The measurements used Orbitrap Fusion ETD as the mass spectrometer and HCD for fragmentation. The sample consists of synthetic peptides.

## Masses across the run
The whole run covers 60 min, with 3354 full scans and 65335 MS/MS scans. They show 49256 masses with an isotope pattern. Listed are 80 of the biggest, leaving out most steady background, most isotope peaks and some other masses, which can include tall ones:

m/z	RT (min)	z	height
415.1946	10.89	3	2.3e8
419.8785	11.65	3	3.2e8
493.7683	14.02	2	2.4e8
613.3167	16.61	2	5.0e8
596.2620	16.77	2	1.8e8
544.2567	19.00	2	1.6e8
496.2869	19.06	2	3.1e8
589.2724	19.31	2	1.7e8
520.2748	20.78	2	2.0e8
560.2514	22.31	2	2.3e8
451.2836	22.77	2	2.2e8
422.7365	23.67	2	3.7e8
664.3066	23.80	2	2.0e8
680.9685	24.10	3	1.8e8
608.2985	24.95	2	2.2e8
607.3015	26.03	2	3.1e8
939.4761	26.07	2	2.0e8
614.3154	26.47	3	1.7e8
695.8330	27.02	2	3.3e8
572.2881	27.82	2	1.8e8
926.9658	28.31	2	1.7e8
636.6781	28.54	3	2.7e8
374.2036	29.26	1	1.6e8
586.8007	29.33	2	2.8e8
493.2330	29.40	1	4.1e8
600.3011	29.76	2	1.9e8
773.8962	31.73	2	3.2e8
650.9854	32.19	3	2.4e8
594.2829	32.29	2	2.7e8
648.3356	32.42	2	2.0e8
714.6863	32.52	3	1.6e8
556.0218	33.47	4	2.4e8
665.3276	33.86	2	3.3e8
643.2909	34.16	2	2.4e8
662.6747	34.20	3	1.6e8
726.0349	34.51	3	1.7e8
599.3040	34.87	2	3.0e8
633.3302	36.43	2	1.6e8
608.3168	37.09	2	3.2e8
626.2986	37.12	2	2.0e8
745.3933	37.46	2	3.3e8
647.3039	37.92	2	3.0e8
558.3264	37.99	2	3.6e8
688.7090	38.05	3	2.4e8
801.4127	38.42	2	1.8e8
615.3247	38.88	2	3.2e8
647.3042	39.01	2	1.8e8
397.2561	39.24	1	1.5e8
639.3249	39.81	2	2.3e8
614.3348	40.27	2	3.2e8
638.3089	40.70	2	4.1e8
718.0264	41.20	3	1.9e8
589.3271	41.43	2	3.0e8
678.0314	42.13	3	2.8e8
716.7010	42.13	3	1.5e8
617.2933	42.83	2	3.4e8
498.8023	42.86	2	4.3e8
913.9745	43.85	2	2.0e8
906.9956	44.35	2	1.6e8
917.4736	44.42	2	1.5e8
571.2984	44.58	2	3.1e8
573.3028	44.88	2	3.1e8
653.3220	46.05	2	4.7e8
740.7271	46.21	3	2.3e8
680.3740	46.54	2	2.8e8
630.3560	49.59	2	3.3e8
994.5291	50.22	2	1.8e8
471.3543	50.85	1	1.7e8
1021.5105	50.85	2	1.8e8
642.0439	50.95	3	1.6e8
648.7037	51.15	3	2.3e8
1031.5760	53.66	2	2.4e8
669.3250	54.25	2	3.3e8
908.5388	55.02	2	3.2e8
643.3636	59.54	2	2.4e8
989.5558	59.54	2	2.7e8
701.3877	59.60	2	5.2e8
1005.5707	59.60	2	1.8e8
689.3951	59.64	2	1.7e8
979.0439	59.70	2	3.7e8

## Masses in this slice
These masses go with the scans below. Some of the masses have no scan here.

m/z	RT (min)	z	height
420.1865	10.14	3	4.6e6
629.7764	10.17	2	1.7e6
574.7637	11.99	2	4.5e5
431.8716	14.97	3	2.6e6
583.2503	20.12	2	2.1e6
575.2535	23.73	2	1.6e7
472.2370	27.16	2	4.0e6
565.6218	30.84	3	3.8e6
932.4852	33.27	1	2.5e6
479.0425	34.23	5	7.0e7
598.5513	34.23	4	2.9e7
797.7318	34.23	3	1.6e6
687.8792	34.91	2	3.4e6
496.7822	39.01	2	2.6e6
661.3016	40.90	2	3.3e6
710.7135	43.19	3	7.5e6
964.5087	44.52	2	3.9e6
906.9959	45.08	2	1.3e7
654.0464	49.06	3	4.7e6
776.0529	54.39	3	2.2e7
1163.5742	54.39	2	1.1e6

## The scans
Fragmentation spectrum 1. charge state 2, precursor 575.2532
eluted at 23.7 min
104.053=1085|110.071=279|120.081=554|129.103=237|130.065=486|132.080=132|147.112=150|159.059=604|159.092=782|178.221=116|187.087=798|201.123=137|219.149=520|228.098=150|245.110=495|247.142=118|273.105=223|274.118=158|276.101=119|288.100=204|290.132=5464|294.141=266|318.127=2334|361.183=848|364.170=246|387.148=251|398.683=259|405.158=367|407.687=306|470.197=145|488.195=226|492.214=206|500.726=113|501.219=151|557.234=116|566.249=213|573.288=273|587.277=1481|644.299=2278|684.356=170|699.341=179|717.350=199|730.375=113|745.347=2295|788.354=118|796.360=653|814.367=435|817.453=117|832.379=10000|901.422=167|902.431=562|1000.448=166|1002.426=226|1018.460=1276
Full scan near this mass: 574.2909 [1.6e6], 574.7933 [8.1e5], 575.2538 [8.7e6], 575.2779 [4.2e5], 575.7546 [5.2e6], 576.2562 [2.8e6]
Likeliest peptide: MWSTGPEARD (prob. 99%)
What each peak is: 104.053 -> imm. M; 159.092 -> imm. W; 274.118 -> int(WS); 290.132 -> a2+; 294.141 -> y5++; 318.127 -> b2+; 361.183 -> y3+; 364.170 -> y7-H2O++; 387.148 -> b3-H2O+; 405.158 -> b3+; 407.687 -> y8-H2O++; 488.195 -> b4-H2O+; 500.726 -> y9-H2O++; 501.219 -> y9-NH3++; 566.249 -> p-H2O++; 587.277 -> y5+; 644.299 -> y6+; 745.347 -> y7+; 814.367 -> y8-H2O+; 832.379 -> y8+; 1000.448 -> y9-H2O+; 1018.460 -> y9+

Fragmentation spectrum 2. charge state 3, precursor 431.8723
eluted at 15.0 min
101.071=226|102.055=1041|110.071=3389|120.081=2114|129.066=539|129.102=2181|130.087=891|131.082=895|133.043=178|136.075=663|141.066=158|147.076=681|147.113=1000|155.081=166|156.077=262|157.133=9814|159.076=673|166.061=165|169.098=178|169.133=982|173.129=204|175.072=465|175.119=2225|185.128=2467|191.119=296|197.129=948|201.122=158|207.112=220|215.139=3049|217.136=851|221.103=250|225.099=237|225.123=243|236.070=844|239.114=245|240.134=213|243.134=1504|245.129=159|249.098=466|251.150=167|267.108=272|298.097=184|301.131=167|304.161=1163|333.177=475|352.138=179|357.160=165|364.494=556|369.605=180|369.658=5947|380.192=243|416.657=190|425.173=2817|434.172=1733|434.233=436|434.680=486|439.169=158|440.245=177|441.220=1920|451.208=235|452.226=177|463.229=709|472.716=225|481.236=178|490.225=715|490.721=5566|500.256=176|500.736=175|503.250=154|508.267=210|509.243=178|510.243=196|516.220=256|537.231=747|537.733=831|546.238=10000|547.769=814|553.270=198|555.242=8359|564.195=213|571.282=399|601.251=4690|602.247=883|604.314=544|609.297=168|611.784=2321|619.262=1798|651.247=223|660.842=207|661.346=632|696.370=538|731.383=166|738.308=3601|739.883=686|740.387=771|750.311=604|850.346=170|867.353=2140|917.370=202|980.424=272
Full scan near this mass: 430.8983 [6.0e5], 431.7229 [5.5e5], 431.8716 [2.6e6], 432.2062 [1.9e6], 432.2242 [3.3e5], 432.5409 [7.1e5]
Likeliest peptide: ALELEHC(cam)HER (prob. 99%)
What each peak is: 102.055 -> imm. E; 110.071 -> imm. H; 133.043 -> imm. C(cam); 157.133 -> a2+; 175.119 -> y1+; 185.128 -> b2+; 215.139 -> int(LE-CO); 225.123 -> int(LE-H2O); 239.114 -> int(EH-CO); 243.134 -> int(LE); 249.098 -> int(EH-H2O); 267.108 -> int(EH); 298.097 -> int(HC(cam)); 301.131 -> y4++; 304.161 -> y2+; 369.658 -> y5++; 380.192 -> int(LEH); 425.173 -> y6-H2O++; 441.220 -> y3+; 490.721 -> y7++; 509.243 -> int(ELEH); 546.238 -> y8-H2O++; 555.242 -> y8++; 564.195 -> int(EHC(cam)H); 601.251 -> y4+; 602.247 -> y4+ isotope; 611.784 -> y9++; 738.308 -> y5+; 867.353 -> y6+

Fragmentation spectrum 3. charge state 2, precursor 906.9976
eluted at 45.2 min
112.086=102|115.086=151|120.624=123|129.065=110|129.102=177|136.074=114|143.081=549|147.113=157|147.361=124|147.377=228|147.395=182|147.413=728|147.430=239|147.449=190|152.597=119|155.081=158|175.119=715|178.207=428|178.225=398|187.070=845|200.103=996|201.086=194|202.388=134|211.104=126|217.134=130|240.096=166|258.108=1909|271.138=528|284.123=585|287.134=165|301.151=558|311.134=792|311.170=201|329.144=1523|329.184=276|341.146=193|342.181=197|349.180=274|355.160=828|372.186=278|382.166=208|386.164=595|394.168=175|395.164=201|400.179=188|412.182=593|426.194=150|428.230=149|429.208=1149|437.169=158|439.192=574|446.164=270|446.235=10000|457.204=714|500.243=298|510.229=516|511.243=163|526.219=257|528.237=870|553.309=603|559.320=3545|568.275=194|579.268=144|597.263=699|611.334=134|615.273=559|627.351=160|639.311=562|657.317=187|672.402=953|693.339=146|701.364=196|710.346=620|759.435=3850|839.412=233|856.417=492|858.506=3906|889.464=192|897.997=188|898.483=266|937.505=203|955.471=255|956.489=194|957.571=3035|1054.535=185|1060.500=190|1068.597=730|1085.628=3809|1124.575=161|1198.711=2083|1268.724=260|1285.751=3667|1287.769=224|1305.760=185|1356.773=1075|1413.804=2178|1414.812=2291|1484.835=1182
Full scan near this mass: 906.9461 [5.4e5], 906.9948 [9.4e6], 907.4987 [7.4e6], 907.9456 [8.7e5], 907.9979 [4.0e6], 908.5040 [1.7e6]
Likeliest peptide: AAGEAGASLQVVSLLPSSR (prob. 99%)
What each peak is: 112.086 -> imm. R-NH3; 115.086 -> a2+; 129.065 -> int(AG); 143.081 -> b2+; 175.119 -> y1+; 187.070 -> int(GE); 200.103 -> b3+; 201.086 -> int(EA); 240.096 -> int(AGE-H2O); 258.108 -> int(AGE); 287.134 -> int(AGAS); 301.151 -> a4+; 311.134 -> b4-H2O+; 311.170 -> int(SLQ-H2O); 329.144 -> b4+; 329.184 -> int(SLQ); 349.180 -> y3+; 372.186 -> a5+; 382.166 -> b5-H2O+; 400.179 -> b5+; 428.230 -> y4-H2O+; 429.208 -> y4-NH3+; 439.192 -> b6-H2O+; 446.235 -> y4+; 457.204 -> b6+; 500.243 -> a7+; 510.229 -> b7-H2O+; 528.237 -> b7+; 559.320 -> y5+; 597.263 -> b8-H2O+; 615.273 -> b8+; 672.402 -> y6+; 710.346 -> b9-H2O+; 759.435 -> y7+; 856.417 -> b10+; 858.506 -> y8+; 897.997 -> p-H2O++; 898.483 -> p-NH3++; 955.471 -> b11+; 956.489 -> b11+ isotope; 957.571 -> y9+; 1054.535 -> b12+; 1068.597 -> y10-NH3+; 1085.628 -> y10+; 1198.711 -> y11+; 1268.724 -> y12-NH3+; 1285.751 -> y12+; 1356.773 -> y13+; 1413.804 -> y14+; 1414.812 -> y14+ isotope; 1484.835 -> y15+

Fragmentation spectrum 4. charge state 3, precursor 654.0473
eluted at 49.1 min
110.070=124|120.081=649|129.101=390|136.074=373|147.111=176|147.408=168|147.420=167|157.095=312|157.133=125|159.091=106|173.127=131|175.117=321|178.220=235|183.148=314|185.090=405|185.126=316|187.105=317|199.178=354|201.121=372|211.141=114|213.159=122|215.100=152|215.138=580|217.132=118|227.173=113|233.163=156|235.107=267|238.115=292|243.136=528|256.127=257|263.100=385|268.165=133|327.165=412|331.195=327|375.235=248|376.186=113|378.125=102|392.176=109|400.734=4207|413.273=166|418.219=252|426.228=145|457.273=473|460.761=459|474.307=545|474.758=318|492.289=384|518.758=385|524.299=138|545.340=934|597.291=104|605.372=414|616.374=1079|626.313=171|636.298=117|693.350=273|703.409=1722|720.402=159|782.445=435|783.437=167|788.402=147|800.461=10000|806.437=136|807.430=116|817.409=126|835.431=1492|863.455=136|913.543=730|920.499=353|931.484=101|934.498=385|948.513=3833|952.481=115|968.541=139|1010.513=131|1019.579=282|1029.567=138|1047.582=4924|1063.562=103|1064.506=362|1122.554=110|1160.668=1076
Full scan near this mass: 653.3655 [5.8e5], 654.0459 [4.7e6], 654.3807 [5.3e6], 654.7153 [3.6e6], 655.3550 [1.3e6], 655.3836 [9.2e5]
Likeliest peptide: LQIHLDDIVIPSAAVISR (prob. 99%)
What each peak is: 110.070 -> imm. H; 157.095 -> int(PS-CO); 173.127 -> int(IS-CO); 175.117 -> y1+; 183.148 -> int(IP-CO); 185.090 -> int(PS); 201.121 -> int(IS); 211.141 -> int(IP); 213.159 -> int(IV); 238.115 -> int(PSA-H2O); 256.127 -> int(PSA); 327.165 -> int(PSAA); 375.235 -> y3+; 400.734 -> y8++; 418.219 -> b7++; 426.228 -> int(PSAAV); 457.273 -> y9++; 474.307 -> y4+; 474.758 -> b8++; 492.289 -> b4+; 524.299 -> b9++; 545.340 -> y5+; 605.372 -> b5+; 616.374 -> y6+; 703.409 -> y7+; 720.402 -> b6+; 782.445 -> y8-H2O+; 783.437 -> y8-NH3+; 800.461 -> y8+; 807.430 -> a7+; 817.409 -> b7-H2O+; 835.431 -> b7+; 913.543 -> y9+; 931.484 -> b8-NH3+; 948.513 -> b8+; 1019.579 -> a9+; 1029.567 -> b9-H2O+; 1047.582 -> b9+; 1160.668 -> b10+

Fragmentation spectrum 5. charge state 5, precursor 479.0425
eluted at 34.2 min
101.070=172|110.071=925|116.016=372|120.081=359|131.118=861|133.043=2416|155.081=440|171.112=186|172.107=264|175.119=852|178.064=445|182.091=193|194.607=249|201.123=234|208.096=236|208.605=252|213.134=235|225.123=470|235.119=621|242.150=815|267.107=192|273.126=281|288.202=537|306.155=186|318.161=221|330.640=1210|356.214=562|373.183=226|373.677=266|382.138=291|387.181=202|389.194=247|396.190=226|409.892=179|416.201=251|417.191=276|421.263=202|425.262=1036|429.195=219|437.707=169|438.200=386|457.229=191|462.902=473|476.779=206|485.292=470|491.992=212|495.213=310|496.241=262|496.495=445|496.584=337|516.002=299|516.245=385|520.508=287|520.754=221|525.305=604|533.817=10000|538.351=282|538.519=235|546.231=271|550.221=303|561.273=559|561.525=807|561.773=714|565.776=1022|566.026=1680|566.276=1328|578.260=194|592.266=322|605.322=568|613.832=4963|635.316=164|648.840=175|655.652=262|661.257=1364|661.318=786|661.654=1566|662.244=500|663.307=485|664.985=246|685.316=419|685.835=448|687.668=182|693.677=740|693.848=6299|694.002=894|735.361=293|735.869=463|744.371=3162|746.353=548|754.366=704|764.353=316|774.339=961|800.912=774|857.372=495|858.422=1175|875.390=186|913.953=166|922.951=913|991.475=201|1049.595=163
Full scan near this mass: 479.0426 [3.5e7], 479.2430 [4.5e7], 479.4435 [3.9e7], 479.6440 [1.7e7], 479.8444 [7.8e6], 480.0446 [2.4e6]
Likeliest peptide: IQAPHEDLTC(cam)C(cam)PQRFLHLR (prob. 99%)
What each peak is: 101.070 -> imm. Q; 110.071 -> imm. H; 120.081 -> imm. F; 133.043 -> imm. C(cam); 175.119 -> y1+; 213.134 -> y3++; 225.123 -> b2-NH3+; 235.119 -> int(PH); 242.150 -> b2+; 267.107 -> int(HE); 288.202 -> y2+; 306.155 -> int(APH); 356.214 -> y8+++; 382.138 -> int(HED); 387.181 -> b7-H2O++; 396.190 -> b7++; 421.263 -> y6++; 425.262 -> y3+; 462.902 -> y10+++; 476.779 -> y7-NH3++; 485.292 -> y7++; 495.213 -> int(HEDL); 496.584 -> y11+++; 525.305 -> y8-NH3++; 533.817 -> y8++; 538.351 -> y4+; 592.266 -> int(PHEDL); 605.322 -> y9-NH3++; 613.832 -> y9++; 661.318 -> y15+++; 661.654 -> y15+++ isotope; 693.677 -> y16+++; 693.848 -> y10++; 694.002 -> y16+++ isotope; 735.361 -> y11-H2O++; 735.869 -> y11-NH3++; 744.371 -> y11++; 774.339 -> b7-NH3+; 800.912 -> y12++; 858.422 -> y13++; 913.953 -> y14-H2O++; 922.951 -> y14++; 991.475 -> y15++; 1049.595 -> y8-NH3+

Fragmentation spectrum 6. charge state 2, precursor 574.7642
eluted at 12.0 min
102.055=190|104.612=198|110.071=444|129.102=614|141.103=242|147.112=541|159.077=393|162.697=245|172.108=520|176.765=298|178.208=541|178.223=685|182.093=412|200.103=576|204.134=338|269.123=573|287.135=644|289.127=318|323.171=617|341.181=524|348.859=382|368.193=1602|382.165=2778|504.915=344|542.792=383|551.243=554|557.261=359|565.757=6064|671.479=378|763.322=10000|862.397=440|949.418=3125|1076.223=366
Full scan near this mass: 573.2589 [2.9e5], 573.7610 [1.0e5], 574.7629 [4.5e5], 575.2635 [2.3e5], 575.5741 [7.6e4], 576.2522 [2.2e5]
Likeliest peptide: QASVPDDSSSR (prob. 90%)
What each peak is: 159.077 -> int(AS); 172.108 -> a2+; 182.093 -> b2-H2O+; 200.103 -> b2+; 269.123 -> b3-H2O+; 287.135 -> b3+; 368.193 -> b4-H2O+; 382.165 -> y7++; 551.243 -> y5+; 565.757 -> p-H2O++; 763.322 -> y7+; 862.397 -> y8+; 949.418 -> y9+

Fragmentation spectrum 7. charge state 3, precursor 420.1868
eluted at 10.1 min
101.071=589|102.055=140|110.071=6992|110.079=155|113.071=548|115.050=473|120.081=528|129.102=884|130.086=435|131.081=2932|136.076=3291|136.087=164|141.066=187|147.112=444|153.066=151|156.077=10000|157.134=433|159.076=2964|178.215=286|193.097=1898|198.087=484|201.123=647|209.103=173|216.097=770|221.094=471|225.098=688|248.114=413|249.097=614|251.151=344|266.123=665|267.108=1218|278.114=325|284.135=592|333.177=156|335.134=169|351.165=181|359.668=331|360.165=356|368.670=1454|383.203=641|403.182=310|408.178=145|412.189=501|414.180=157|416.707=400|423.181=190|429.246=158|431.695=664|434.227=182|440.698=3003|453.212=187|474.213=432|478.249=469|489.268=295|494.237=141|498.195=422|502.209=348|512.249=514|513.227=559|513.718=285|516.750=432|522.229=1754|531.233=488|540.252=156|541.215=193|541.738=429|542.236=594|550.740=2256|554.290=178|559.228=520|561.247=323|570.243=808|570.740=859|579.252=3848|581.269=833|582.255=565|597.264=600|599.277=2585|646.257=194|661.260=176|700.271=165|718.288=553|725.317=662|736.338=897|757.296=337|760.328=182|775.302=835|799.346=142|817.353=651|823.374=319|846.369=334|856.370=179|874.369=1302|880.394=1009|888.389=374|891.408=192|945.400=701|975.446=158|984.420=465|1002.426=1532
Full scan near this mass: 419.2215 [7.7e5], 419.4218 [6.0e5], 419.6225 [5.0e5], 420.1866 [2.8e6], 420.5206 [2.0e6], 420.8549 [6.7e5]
Likeliest peptide: TGGYGSHSEVQH (prob. 99%)
What each peak is: 101.071 -> imm. Q; 102.055 -> imm. E; 110.071 -> imm. H; 115.050 -> int(GG); 131.081 -> a2+; 136.076 -> imm. Y; 141.066 -> b2-H2O+; 156.077 -> y1+; 159.076 -> b2+; 193.097 -> int(GY-CO); 198.087 -> b3-H2O+; 216.097 -> b3+; 221.094 -> int(GY); 225.098 -> int(SH); 248.114 -> y4-NH3++; 266.123 -> y2-H2O+; 267.108 -> y2-NH3+; 278.114 -> int(GGY); 284.135 -> y2+; 335.134 -> int(GGYG); 359.668 -> y6-H2O++; 368.670 -> y6++; 383.203 -> y3+; 403.182 -> y7-H2O++; 412.189 -> y7++; 414.180 -> p-H2O+++; 431.695 -> y8-H2O++; 440.698 -> y8++; 453.212 -> int(HSEV); 494.237 -> y4-H2O+; 512.249 -> y4+; 513.227 -> y9-H2O++; 513.718 -> y9-NH3++; 522.229 -> y9++; 541.738 -> y10-H2O++; 550.740 -> y10++; 570.243 -> y11-H2O++; 570.740 -> y11-NH3++; 579.252 -> y11++; 581.269 -> y5-H2O+; 582.255 -> y5-NH3+; 599.277 -> y5+; 736.338 -> y6+; 823.374 -> y7+; 880.394 -> y8+

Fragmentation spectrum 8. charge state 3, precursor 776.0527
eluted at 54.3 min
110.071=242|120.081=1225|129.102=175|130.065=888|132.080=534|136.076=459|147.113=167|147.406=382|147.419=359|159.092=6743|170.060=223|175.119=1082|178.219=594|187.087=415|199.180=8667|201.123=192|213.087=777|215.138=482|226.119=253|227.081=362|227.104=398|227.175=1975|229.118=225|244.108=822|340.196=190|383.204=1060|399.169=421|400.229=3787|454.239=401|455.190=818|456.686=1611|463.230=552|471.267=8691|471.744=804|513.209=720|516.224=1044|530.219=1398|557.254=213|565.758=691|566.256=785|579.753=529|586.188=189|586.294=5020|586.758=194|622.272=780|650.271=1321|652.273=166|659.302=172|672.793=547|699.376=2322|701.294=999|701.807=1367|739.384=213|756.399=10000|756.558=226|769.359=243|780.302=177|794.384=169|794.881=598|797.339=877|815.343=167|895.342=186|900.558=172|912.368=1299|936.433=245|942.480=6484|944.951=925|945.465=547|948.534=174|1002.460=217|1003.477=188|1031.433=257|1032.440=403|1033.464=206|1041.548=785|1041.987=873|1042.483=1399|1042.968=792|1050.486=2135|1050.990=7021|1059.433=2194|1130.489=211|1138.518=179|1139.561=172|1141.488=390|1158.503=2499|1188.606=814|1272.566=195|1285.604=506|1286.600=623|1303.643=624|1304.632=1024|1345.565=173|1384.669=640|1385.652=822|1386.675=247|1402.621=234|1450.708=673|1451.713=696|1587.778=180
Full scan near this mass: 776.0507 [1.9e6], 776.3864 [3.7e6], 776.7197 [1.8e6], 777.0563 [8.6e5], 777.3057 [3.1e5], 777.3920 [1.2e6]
Likeliest peptide: LLPDWNHFDFVWGLDAPQR (prob. 99%)
What each peak is: 110.071 -> imm. H; 120.081 -> imm. F; 159.092 -> imm. W; 175.119 -> y1+; 199.180 -> a2+; 201.123 -> int(LD-CO); 213.087 -> int(PD); 226.119 -> int(PQ); 227.175 -> b2+; 229.118 -> int(LD); 244.108 -> int(WG); 383.204 -> y3-NH3+; 399.169 -> int(PDW); 400.229 -> y3+; 454.239 -> y4-NH3+; 463.230 -> y8-NH3++; 471.267 -> y4+; 471.744 -> y8++; 513.209 -> int(PDWN); 586.294 -> y5+; 650.271 -> int(PDWNH); 699.376 -> y6+; 739.384 -> b6+; 756.399 -> y7+; 794.384 -> y13++; 797.339 -> int(PDWNHF); 942.480 -> y8+; 1003.477 -> b17-H2O++; 1041.548 -> y9+; 1041.987 -> y17-NH3++; 1042.483 -> y17-NH3++ isotope; 1042.968 -> y17-NH3++ 2nd isotope; 1050.486 -> y17++; 1138.518 -> b9+; 1188.606 -> y10+; 1285.604 -> b10+; 1286.600 -> y11-NH3+; 1303.643 -> y11+; 1384.669 -> b11+; 1385.652 -> b11+ isotope; 1386.675 -> b11+ 2nd isotope; 1450.708 -> y12+; 1451.713 -> y12+ isotope; 1587.778 -> y13+

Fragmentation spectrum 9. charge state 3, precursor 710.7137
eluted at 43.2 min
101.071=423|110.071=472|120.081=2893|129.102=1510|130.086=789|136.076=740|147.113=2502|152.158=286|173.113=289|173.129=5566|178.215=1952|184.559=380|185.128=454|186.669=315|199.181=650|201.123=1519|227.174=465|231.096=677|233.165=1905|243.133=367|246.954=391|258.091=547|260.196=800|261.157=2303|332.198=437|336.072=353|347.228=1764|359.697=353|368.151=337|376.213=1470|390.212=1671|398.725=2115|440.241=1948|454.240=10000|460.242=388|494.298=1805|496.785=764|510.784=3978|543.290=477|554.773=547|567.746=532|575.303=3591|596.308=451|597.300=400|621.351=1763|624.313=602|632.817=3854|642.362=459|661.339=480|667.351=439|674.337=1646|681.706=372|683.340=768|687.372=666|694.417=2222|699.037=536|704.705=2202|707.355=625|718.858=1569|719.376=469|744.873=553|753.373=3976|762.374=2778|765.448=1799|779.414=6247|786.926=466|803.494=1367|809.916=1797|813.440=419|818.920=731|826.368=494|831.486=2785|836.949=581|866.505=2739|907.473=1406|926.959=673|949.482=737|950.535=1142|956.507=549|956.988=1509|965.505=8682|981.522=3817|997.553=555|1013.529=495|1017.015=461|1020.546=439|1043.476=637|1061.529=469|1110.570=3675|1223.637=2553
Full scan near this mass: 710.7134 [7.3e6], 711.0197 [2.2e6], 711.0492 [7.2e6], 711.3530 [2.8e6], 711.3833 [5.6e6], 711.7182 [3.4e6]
Likeliest peptide: SLGERVHQLEDTASIFSLK (prob. 99%)
What each peak is: 101.071 -> imm. Q; 110.071 -> imm. H; 120.081 -> imm. F; 129.102 -> y1-H2O+; 130.086 -> y1-NH3+; 147.113 -> y1+; 173.129 -> a2+; 201.123 -> b2+; 233.165 -> int(IF-CO); 243.133 -> int(LE); 260.196 -> y2+; 261.157 -> int(IF); 347.228 -> y3+; 390.212 -> b7++; 454.240 -> b8++; 494.298 -> y4+; 510.784 -> b9++; 543.290 -> b5+; 575.303 -> b10++; 624.313 -> b11-NH3++; 632.817 -> b11++; 642.362 -> b6+; 667.351 -> y12-H2O++; 674.337 -> b12-H2O++; 681.706 -> y18+++; 683.340 -> b12++; 694.417 -> y6+; 704.705 -> p-H2O+++; 718.858 -> b13++; 753.373 -> b14-H2O++; 762.374 -> b14++; 765.448 -> y7+; 779.414 -> b7+; 809.916 -> b15-H2O++; 818.920 -> b15++; 866.505 -> y8+; 907.473 -> b8+; 926.959 -> b17-H2O++; 956.507 -> y17-H2O++; 956.988 -> y17-NH3++; 965.505 -> y17++; 981.522 -> y9+; 1013.529 -> y18-NH3++; 1020.546 -> b9+; 1110.570 -> y10+; 1223.637 -> y11+

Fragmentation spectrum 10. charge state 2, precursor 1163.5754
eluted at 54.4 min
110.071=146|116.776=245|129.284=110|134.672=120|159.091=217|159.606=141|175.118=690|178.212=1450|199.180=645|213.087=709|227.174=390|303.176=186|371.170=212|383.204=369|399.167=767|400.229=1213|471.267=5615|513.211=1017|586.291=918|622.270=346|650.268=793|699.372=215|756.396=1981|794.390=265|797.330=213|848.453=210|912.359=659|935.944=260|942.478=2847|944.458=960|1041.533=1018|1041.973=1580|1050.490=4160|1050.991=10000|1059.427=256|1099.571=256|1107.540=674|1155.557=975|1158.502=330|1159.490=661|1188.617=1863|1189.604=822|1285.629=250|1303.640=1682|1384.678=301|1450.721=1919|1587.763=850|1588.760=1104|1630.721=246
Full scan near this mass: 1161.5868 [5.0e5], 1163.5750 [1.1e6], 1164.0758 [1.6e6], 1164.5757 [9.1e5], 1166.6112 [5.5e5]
The same neutral mass as scan 8, at another charge and at about the same time. Shared peaks include scan 8's y8+, y9+, y10+, y11+, y12+, y13+, y13++ and y17++.
Likeliest peptide: LLPDWNHFDFVWGLDAPQR (prob. 99%)
What each peak is: 110.071 -> imm. H; 159.091 -> imm. W; 175.118 -> y1+; 199.180 -> a2+; 213.087 -> int(PD); 227.174 -> b2+; 303.176 -> y2+; 383.204 -> y3-NH3+; 399.167 -> int(PDW); 400.229 -> y3+; 471.267 -> y4+; 513.211 -> int(PDWN); 586.291 -> y5+; 650.268 -> int(PDWNH); 699.372 -> y6+; 756.396 -> y7+; 794.390 -> y13++; 797.330 -> int(PDWNHF); 935.944 -> y15-NH3++; 942.478 -> y8+; 944.458 -> y15++; 1041.533 -> y9+; 1041.973 -> y17-NH3++; 1050.490 -> y17++; 1050.991 -> y17++ isotope; 1188.617 -> y10+; 1189.604 -> y10+ isotope; 1303.640 -> y11+; 1384.678 -> b11+; 1450.721 -> y12+; 1587.763 -> y13+; 1588.760 -> y13+ isotope

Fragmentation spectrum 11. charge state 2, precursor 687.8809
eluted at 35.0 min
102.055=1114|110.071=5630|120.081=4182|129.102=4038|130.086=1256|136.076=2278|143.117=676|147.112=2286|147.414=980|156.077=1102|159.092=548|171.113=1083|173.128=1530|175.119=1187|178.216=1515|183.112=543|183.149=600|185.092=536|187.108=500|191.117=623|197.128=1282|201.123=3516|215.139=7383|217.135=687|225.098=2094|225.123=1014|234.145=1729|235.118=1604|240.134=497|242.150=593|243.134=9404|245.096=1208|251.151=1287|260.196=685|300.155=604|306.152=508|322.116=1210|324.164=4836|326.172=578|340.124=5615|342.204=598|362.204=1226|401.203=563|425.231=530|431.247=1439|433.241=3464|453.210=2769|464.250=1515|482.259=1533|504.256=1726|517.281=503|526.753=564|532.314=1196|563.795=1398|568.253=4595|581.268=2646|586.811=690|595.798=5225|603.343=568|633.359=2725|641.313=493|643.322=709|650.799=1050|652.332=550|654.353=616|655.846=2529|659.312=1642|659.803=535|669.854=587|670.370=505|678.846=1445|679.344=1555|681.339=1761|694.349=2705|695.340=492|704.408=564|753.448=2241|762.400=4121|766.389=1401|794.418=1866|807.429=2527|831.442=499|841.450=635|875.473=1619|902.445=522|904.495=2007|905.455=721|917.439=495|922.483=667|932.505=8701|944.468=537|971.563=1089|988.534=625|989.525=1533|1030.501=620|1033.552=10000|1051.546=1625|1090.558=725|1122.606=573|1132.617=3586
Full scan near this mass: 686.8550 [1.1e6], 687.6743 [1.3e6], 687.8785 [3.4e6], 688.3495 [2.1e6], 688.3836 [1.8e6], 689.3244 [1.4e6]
Likeliest peptide: LEVTGLETVAQSK (prob. 99%)
What each peak is: 102.055 -> imm. E; 129.102 -> y1-H2O+; 130.086 -> y1-NH3+; 147.112 -> y1+; 215.139 -> a2+; 225.123 -> b2-H2O+; 234.145 -> y2+; 243.134 -> b2+; 300.155 -> int(GLE); 342.204 -> b3+; 362.204 -> y3+; 401.203 -> int(TGLE); 433.241 -> y4+; 482.259 -> b5-H2O+; 517.281 -> y10++; 532.314 -> y5+; 633.359 -> y6+; 762.400 -> y7+; 932.505 -> y9+; 1033.552 -> y10+; 1132.617 -> y11+

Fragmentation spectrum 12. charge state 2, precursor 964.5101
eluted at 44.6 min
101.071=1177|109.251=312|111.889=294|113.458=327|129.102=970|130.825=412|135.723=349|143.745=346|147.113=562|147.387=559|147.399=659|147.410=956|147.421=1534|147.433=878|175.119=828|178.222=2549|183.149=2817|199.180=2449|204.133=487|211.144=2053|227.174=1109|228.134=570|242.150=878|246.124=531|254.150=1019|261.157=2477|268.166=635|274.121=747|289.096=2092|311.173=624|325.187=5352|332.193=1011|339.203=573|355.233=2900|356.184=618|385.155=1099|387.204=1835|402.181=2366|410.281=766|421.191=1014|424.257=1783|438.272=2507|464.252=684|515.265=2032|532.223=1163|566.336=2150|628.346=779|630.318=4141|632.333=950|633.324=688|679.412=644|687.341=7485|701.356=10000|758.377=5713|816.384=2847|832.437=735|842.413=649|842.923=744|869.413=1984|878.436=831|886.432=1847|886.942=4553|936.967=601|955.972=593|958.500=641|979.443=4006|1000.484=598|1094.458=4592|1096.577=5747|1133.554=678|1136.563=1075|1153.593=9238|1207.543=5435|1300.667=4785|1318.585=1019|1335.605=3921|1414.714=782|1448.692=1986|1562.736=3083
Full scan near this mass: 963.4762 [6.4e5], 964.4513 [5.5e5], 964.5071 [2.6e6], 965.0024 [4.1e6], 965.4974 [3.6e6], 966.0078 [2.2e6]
Likeliest peptide: LIQC(cam)LFGPLQAGPSNAGGK (prob. 99%)
What each peak is: 101.071 -> imm. Q; 129.102 -> y1-H2O+; 147.113 -> y1+; 199.180 -> a2+; 204.133 -> y2+; 227.174 -> b2+; 261.157 -> y3+; 268.166 -> int(GPL); 332.193 -> y4+; 339.203 -> int(PLQ); 355.233 -> b3+; 402.181 -> int(IQC(cam)); 421.191 -> int(C(cam)LF); 515.265 -> b4+; 628.346 -> b5+; 630.318 -> y7+; 687.341 -> y8+; 758.377 -> y9+; 832.437 -> b7+; 842.413 -> y17-H2O++; 842.923 -> y17-H2O++ isotope; 869.413 -> y10-NH3+; 886.432 -> y10+; 1096.577 -> y12+; 1136.563 -> y13-NH3+; 1153.593 -> y13+; 1300.667 -> y14+

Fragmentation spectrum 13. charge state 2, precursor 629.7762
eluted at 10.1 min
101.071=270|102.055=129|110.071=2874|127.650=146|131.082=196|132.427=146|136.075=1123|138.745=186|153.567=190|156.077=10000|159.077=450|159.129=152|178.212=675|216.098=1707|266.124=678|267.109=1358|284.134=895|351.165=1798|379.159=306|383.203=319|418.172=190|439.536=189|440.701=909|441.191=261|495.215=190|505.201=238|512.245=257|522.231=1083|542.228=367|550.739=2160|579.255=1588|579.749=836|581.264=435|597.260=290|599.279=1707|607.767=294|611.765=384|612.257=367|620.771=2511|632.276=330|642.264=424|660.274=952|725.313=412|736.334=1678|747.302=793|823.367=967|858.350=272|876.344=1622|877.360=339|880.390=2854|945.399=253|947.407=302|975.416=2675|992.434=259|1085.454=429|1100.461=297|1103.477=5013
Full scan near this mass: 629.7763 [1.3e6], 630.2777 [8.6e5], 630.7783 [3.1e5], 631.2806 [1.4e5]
Same neutral mass as scan 7, in a different charge state and at about the same time. The peaks in common include that scan's y5+, y6+, y7+, y8+, y8++, y9++, y10++ and y11++.
Likeliest peptide: TGGYGSHSEVQH (prob. 99%)
What each peak is: 101.071 -> imm. Q; 102.055 -> imm. E; 110.071 -> imm. H; 131.082 -> a2+; 136.075 -> imm. Y; 156.077 -> y1+; 159.077 -> b2+; 216.098 -> b3+; 266.124 -> y2-H2O+; 267.109 -> y2-NH3+; 284.134 -> y2+; 351.165 -> a4+; 379.159 -> b4+; 383.203 -> y3+; 418.172 -> b5-H2O+; 440.701 -> y8++; 495.215 -> y4-NH3+; 505.201 -> b6-H2O+; 512.245 -> y4+; 522.231 -> y9++; 542.228 -> y10-NH3++; 550.739 -> y10++; 579.255 -> y11++; 579.749 -> y11++ isotope; 581.264 -> y5-H2O+; 599.279 -> y5+; 620.771 -> p-H2O++; 632.276 -> a7+; 642.264 -> b7-H2O+; 660.274 -> b7+; 736.334 -> y6+; 747.302 -> b8+; 823.367 -> y7+; 858.350 -> b9-H2O+; 876.344 -> b9+; 877.360 -> b9+ isotope; 880.390 -> y8+; 975.416 -> b10+; 1085.454 -> b11-H2O+; 1100.461 -> y10+; 1103.477 -> b11+

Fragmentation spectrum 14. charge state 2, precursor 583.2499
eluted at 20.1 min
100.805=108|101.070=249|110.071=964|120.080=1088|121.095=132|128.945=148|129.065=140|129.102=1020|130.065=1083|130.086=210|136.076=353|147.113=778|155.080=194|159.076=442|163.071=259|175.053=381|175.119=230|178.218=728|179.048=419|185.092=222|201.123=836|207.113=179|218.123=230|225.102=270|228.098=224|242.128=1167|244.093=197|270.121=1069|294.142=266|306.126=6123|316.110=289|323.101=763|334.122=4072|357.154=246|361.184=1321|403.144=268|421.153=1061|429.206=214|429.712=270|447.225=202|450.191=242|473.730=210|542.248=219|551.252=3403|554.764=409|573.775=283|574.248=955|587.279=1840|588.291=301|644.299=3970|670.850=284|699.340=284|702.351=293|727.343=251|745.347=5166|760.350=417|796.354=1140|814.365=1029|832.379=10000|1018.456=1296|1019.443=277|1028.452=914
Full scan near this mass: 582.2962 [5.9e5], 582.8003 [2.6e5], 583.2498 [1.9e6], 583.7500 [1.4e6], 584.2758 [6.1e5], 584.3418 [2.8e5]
Compared with scan 1, the neutral mass is about 15.99 Da heavier. The peaks in common include that scan's y3+, y5+, y5++, y6+, y7+, y8+ and y9+. Moved by the same mass: scan 1's b2+ to 334.122, b3+ to 421.153.
Likeliest peptide: M(ox)WSTGPEARD (prob. 99%)
What each peak is: 155.080 -> int(GP); 159.076 -> int(TG); 270.121 -> b2-CH4SO+; 294.142 -> y5++; 306.126 -> a2+; 316.110 -> b2-H2O+; 334.122 -> b2+; 357.154 -> b3-CH4SO+; 361.184 -> y3+; 403.144 -> b3-H2O+; 421.153 -> b3+; 551.252 -> p-CH4SO++; 574.248 -> p-H2O++; 587.279 -> y5+; 588.291 -> y5+ isotope; 644.299 -> y6+; 727.343 -> y7-H2O+; 745.347 -> y7+; 814.365 -> y8-H2O+; 832.379 -> y8+; 1018.456 -> y9+; 1019.443 -> y9+ isotope

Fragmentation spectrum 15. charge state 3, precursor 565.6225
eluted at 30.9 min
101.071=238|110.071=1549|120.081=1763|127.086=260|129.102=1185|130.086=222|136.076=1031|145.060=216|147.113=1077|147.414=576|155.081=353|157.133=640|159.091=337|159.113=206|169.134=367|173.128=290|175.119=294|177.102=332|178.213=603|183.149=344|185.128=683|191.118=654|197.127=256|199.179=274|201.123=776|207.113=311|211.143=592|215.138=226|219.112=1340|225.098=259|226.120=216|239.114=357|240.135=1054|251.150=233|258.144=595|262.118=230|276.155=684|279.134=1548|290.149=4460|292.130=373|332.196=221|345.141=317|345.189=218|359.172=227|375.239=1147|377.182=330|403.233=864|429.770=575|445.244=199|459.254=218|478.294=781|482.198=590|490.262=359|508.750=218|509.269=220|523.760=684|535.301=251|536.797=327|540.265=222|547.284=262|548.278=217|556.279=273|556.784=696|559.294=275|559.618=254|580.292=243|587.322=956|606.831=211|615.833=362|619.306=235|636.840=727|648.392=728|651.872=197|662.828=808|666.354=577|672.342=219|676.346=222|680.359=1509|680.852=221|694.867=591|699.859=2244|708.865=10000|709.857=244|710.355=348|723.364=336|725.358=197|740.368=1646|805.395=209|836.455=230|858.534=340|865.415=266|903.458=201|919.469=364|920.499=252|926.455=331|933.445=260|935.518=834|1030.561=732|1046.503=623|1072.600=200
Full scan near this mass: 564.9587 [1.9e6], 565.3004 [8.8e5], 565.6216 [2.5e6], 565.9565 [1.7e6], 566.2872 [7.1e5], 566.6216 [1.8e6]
Likeliest peptide: GSLISHQLVHTGEGPY (prob. 99%)
What each peak is: 101.071 -> imm. Q; 110.071 -> imm. H; 136.076 -> imm. Y; 145.060 -> b2+; 240.135 -> b3-H2O+; 258.144 -> b3+; 279.134 -> y2+; 345.141 -> int(TGEG); 459.254 -> b9-H2O++; 536.797 -> b10++; 559.618 -> p-H2O+++; 587.322 -> b11++; 606.831 -> b12-H2O++; 615.833 -> b12++; 619.306 -> y11++; 662.828 -> y12++; 680.359 -> b13++; 680.852 -> b13++ isotope; 699.859 -> b14-H2O++; 708.865 -> b14++; 710.355 -> y13-H2O++; 723.364 -> b7+; 836.455 -> b8+; 935.518 -> b9+; 1072.600 -> b10+

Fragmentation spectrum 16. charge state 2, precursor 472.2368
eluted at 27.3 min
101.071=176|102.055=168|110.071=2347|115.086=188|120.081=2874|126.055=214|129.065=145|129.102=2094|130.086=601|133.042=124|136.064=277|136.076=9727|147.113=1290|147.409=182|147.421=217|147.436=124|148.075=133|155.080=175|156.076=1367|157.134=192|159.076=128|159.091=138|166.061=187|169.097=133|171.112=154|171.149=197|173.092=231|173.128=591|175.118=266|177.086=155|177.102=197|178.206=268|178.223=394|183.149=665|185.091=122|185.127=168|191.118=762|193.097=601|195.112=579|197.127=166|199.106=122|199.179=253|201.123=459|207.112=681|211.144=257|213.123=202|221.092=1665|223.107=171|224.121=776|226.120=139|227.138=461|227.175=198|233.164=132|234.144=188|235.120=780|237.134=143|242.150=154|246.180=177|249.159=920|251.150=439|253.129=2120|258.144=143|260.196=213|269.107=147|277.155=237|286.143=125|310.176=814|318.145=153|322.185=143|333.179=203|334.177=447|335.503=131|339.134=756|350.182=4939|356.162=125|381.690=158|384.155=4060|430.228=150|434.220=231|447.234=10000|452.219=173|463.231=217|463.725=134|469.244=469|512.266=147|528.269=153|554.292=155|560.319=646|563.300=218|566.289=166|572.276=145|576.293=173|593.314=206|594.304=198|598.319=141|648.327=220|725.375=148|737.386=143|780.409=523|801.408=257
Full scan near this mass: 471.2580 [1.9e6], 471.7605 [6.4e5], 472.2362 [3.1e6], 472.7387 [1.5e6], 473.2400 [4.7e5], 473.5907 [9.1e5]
Likeliest peptide: YGYLPPPH (prob. 99%)
What each peak is: 110.071 -> imm. H; 136.076 -> imm. Y; 156.076 -> y1+; 183.149 -> int(LP-CO); 193.097 -> a2+; 195.112 -> int(PP); 211.144 -> int(LP); 221.092 -> b2+; 224.121 -> y4++; 235.120 -> y2-H2O+; 249.159 -> int(YL-CO); 253.129 -> y2+; 277.155 -> int(YL); 334.177 -> int(GYL); 350.182 -> y3+; 356.162 -> a3+; 384.155 -> b3+; 447.234 -> y4+; 463.231 -> p-H2O++; 463.725 -> p-NH3++; 560.319 -> y5+; 780.409 -> y7+

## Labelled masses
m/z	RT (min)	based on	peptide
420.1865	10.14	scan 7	TGGYGSHSEVQH
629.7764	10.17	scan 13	TGGYGSHSEVQH
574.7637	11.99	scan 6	QASVPDDSSSR
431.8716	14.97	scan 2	ALELEHC(cam)HER
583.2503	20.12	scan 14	M(ox)WSTGPEARD
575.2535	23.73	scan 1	MWSTGPEARD
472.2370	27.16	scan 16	YGYLPPPH
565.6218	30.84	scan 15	GSLISHQLVHTGEGPY
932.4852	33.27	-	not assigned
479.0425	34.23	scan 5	IQAPHEDLTC(cam)C(cam)PQRFLHLR
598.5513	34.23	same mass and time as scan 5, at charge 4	IQAPHEDLTC(cam)C(cam)PQRFLHLR
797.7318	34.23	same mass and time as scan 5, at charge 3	IQAPHEDLTC(cam)C(cam)PQRFLHLR
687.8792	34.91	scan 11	LEVTGLETVAQSK
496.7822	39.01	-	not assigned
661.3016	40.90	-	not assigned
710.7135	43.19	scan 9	SLGERVHQLEDTASIFSLK
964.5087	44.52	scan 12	LIQC(cam)LFGPLQAGPSNAGGK
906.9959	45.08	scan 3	AAGEAGASLQVVSLLPSSR
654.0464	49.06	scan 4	LQIHLDDIVIPSAAVISR
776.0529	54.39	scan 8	LLPDWNHFDFVWGLDAPQR
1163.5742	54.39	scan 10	LLPDWNHFDFVWGLDAPQR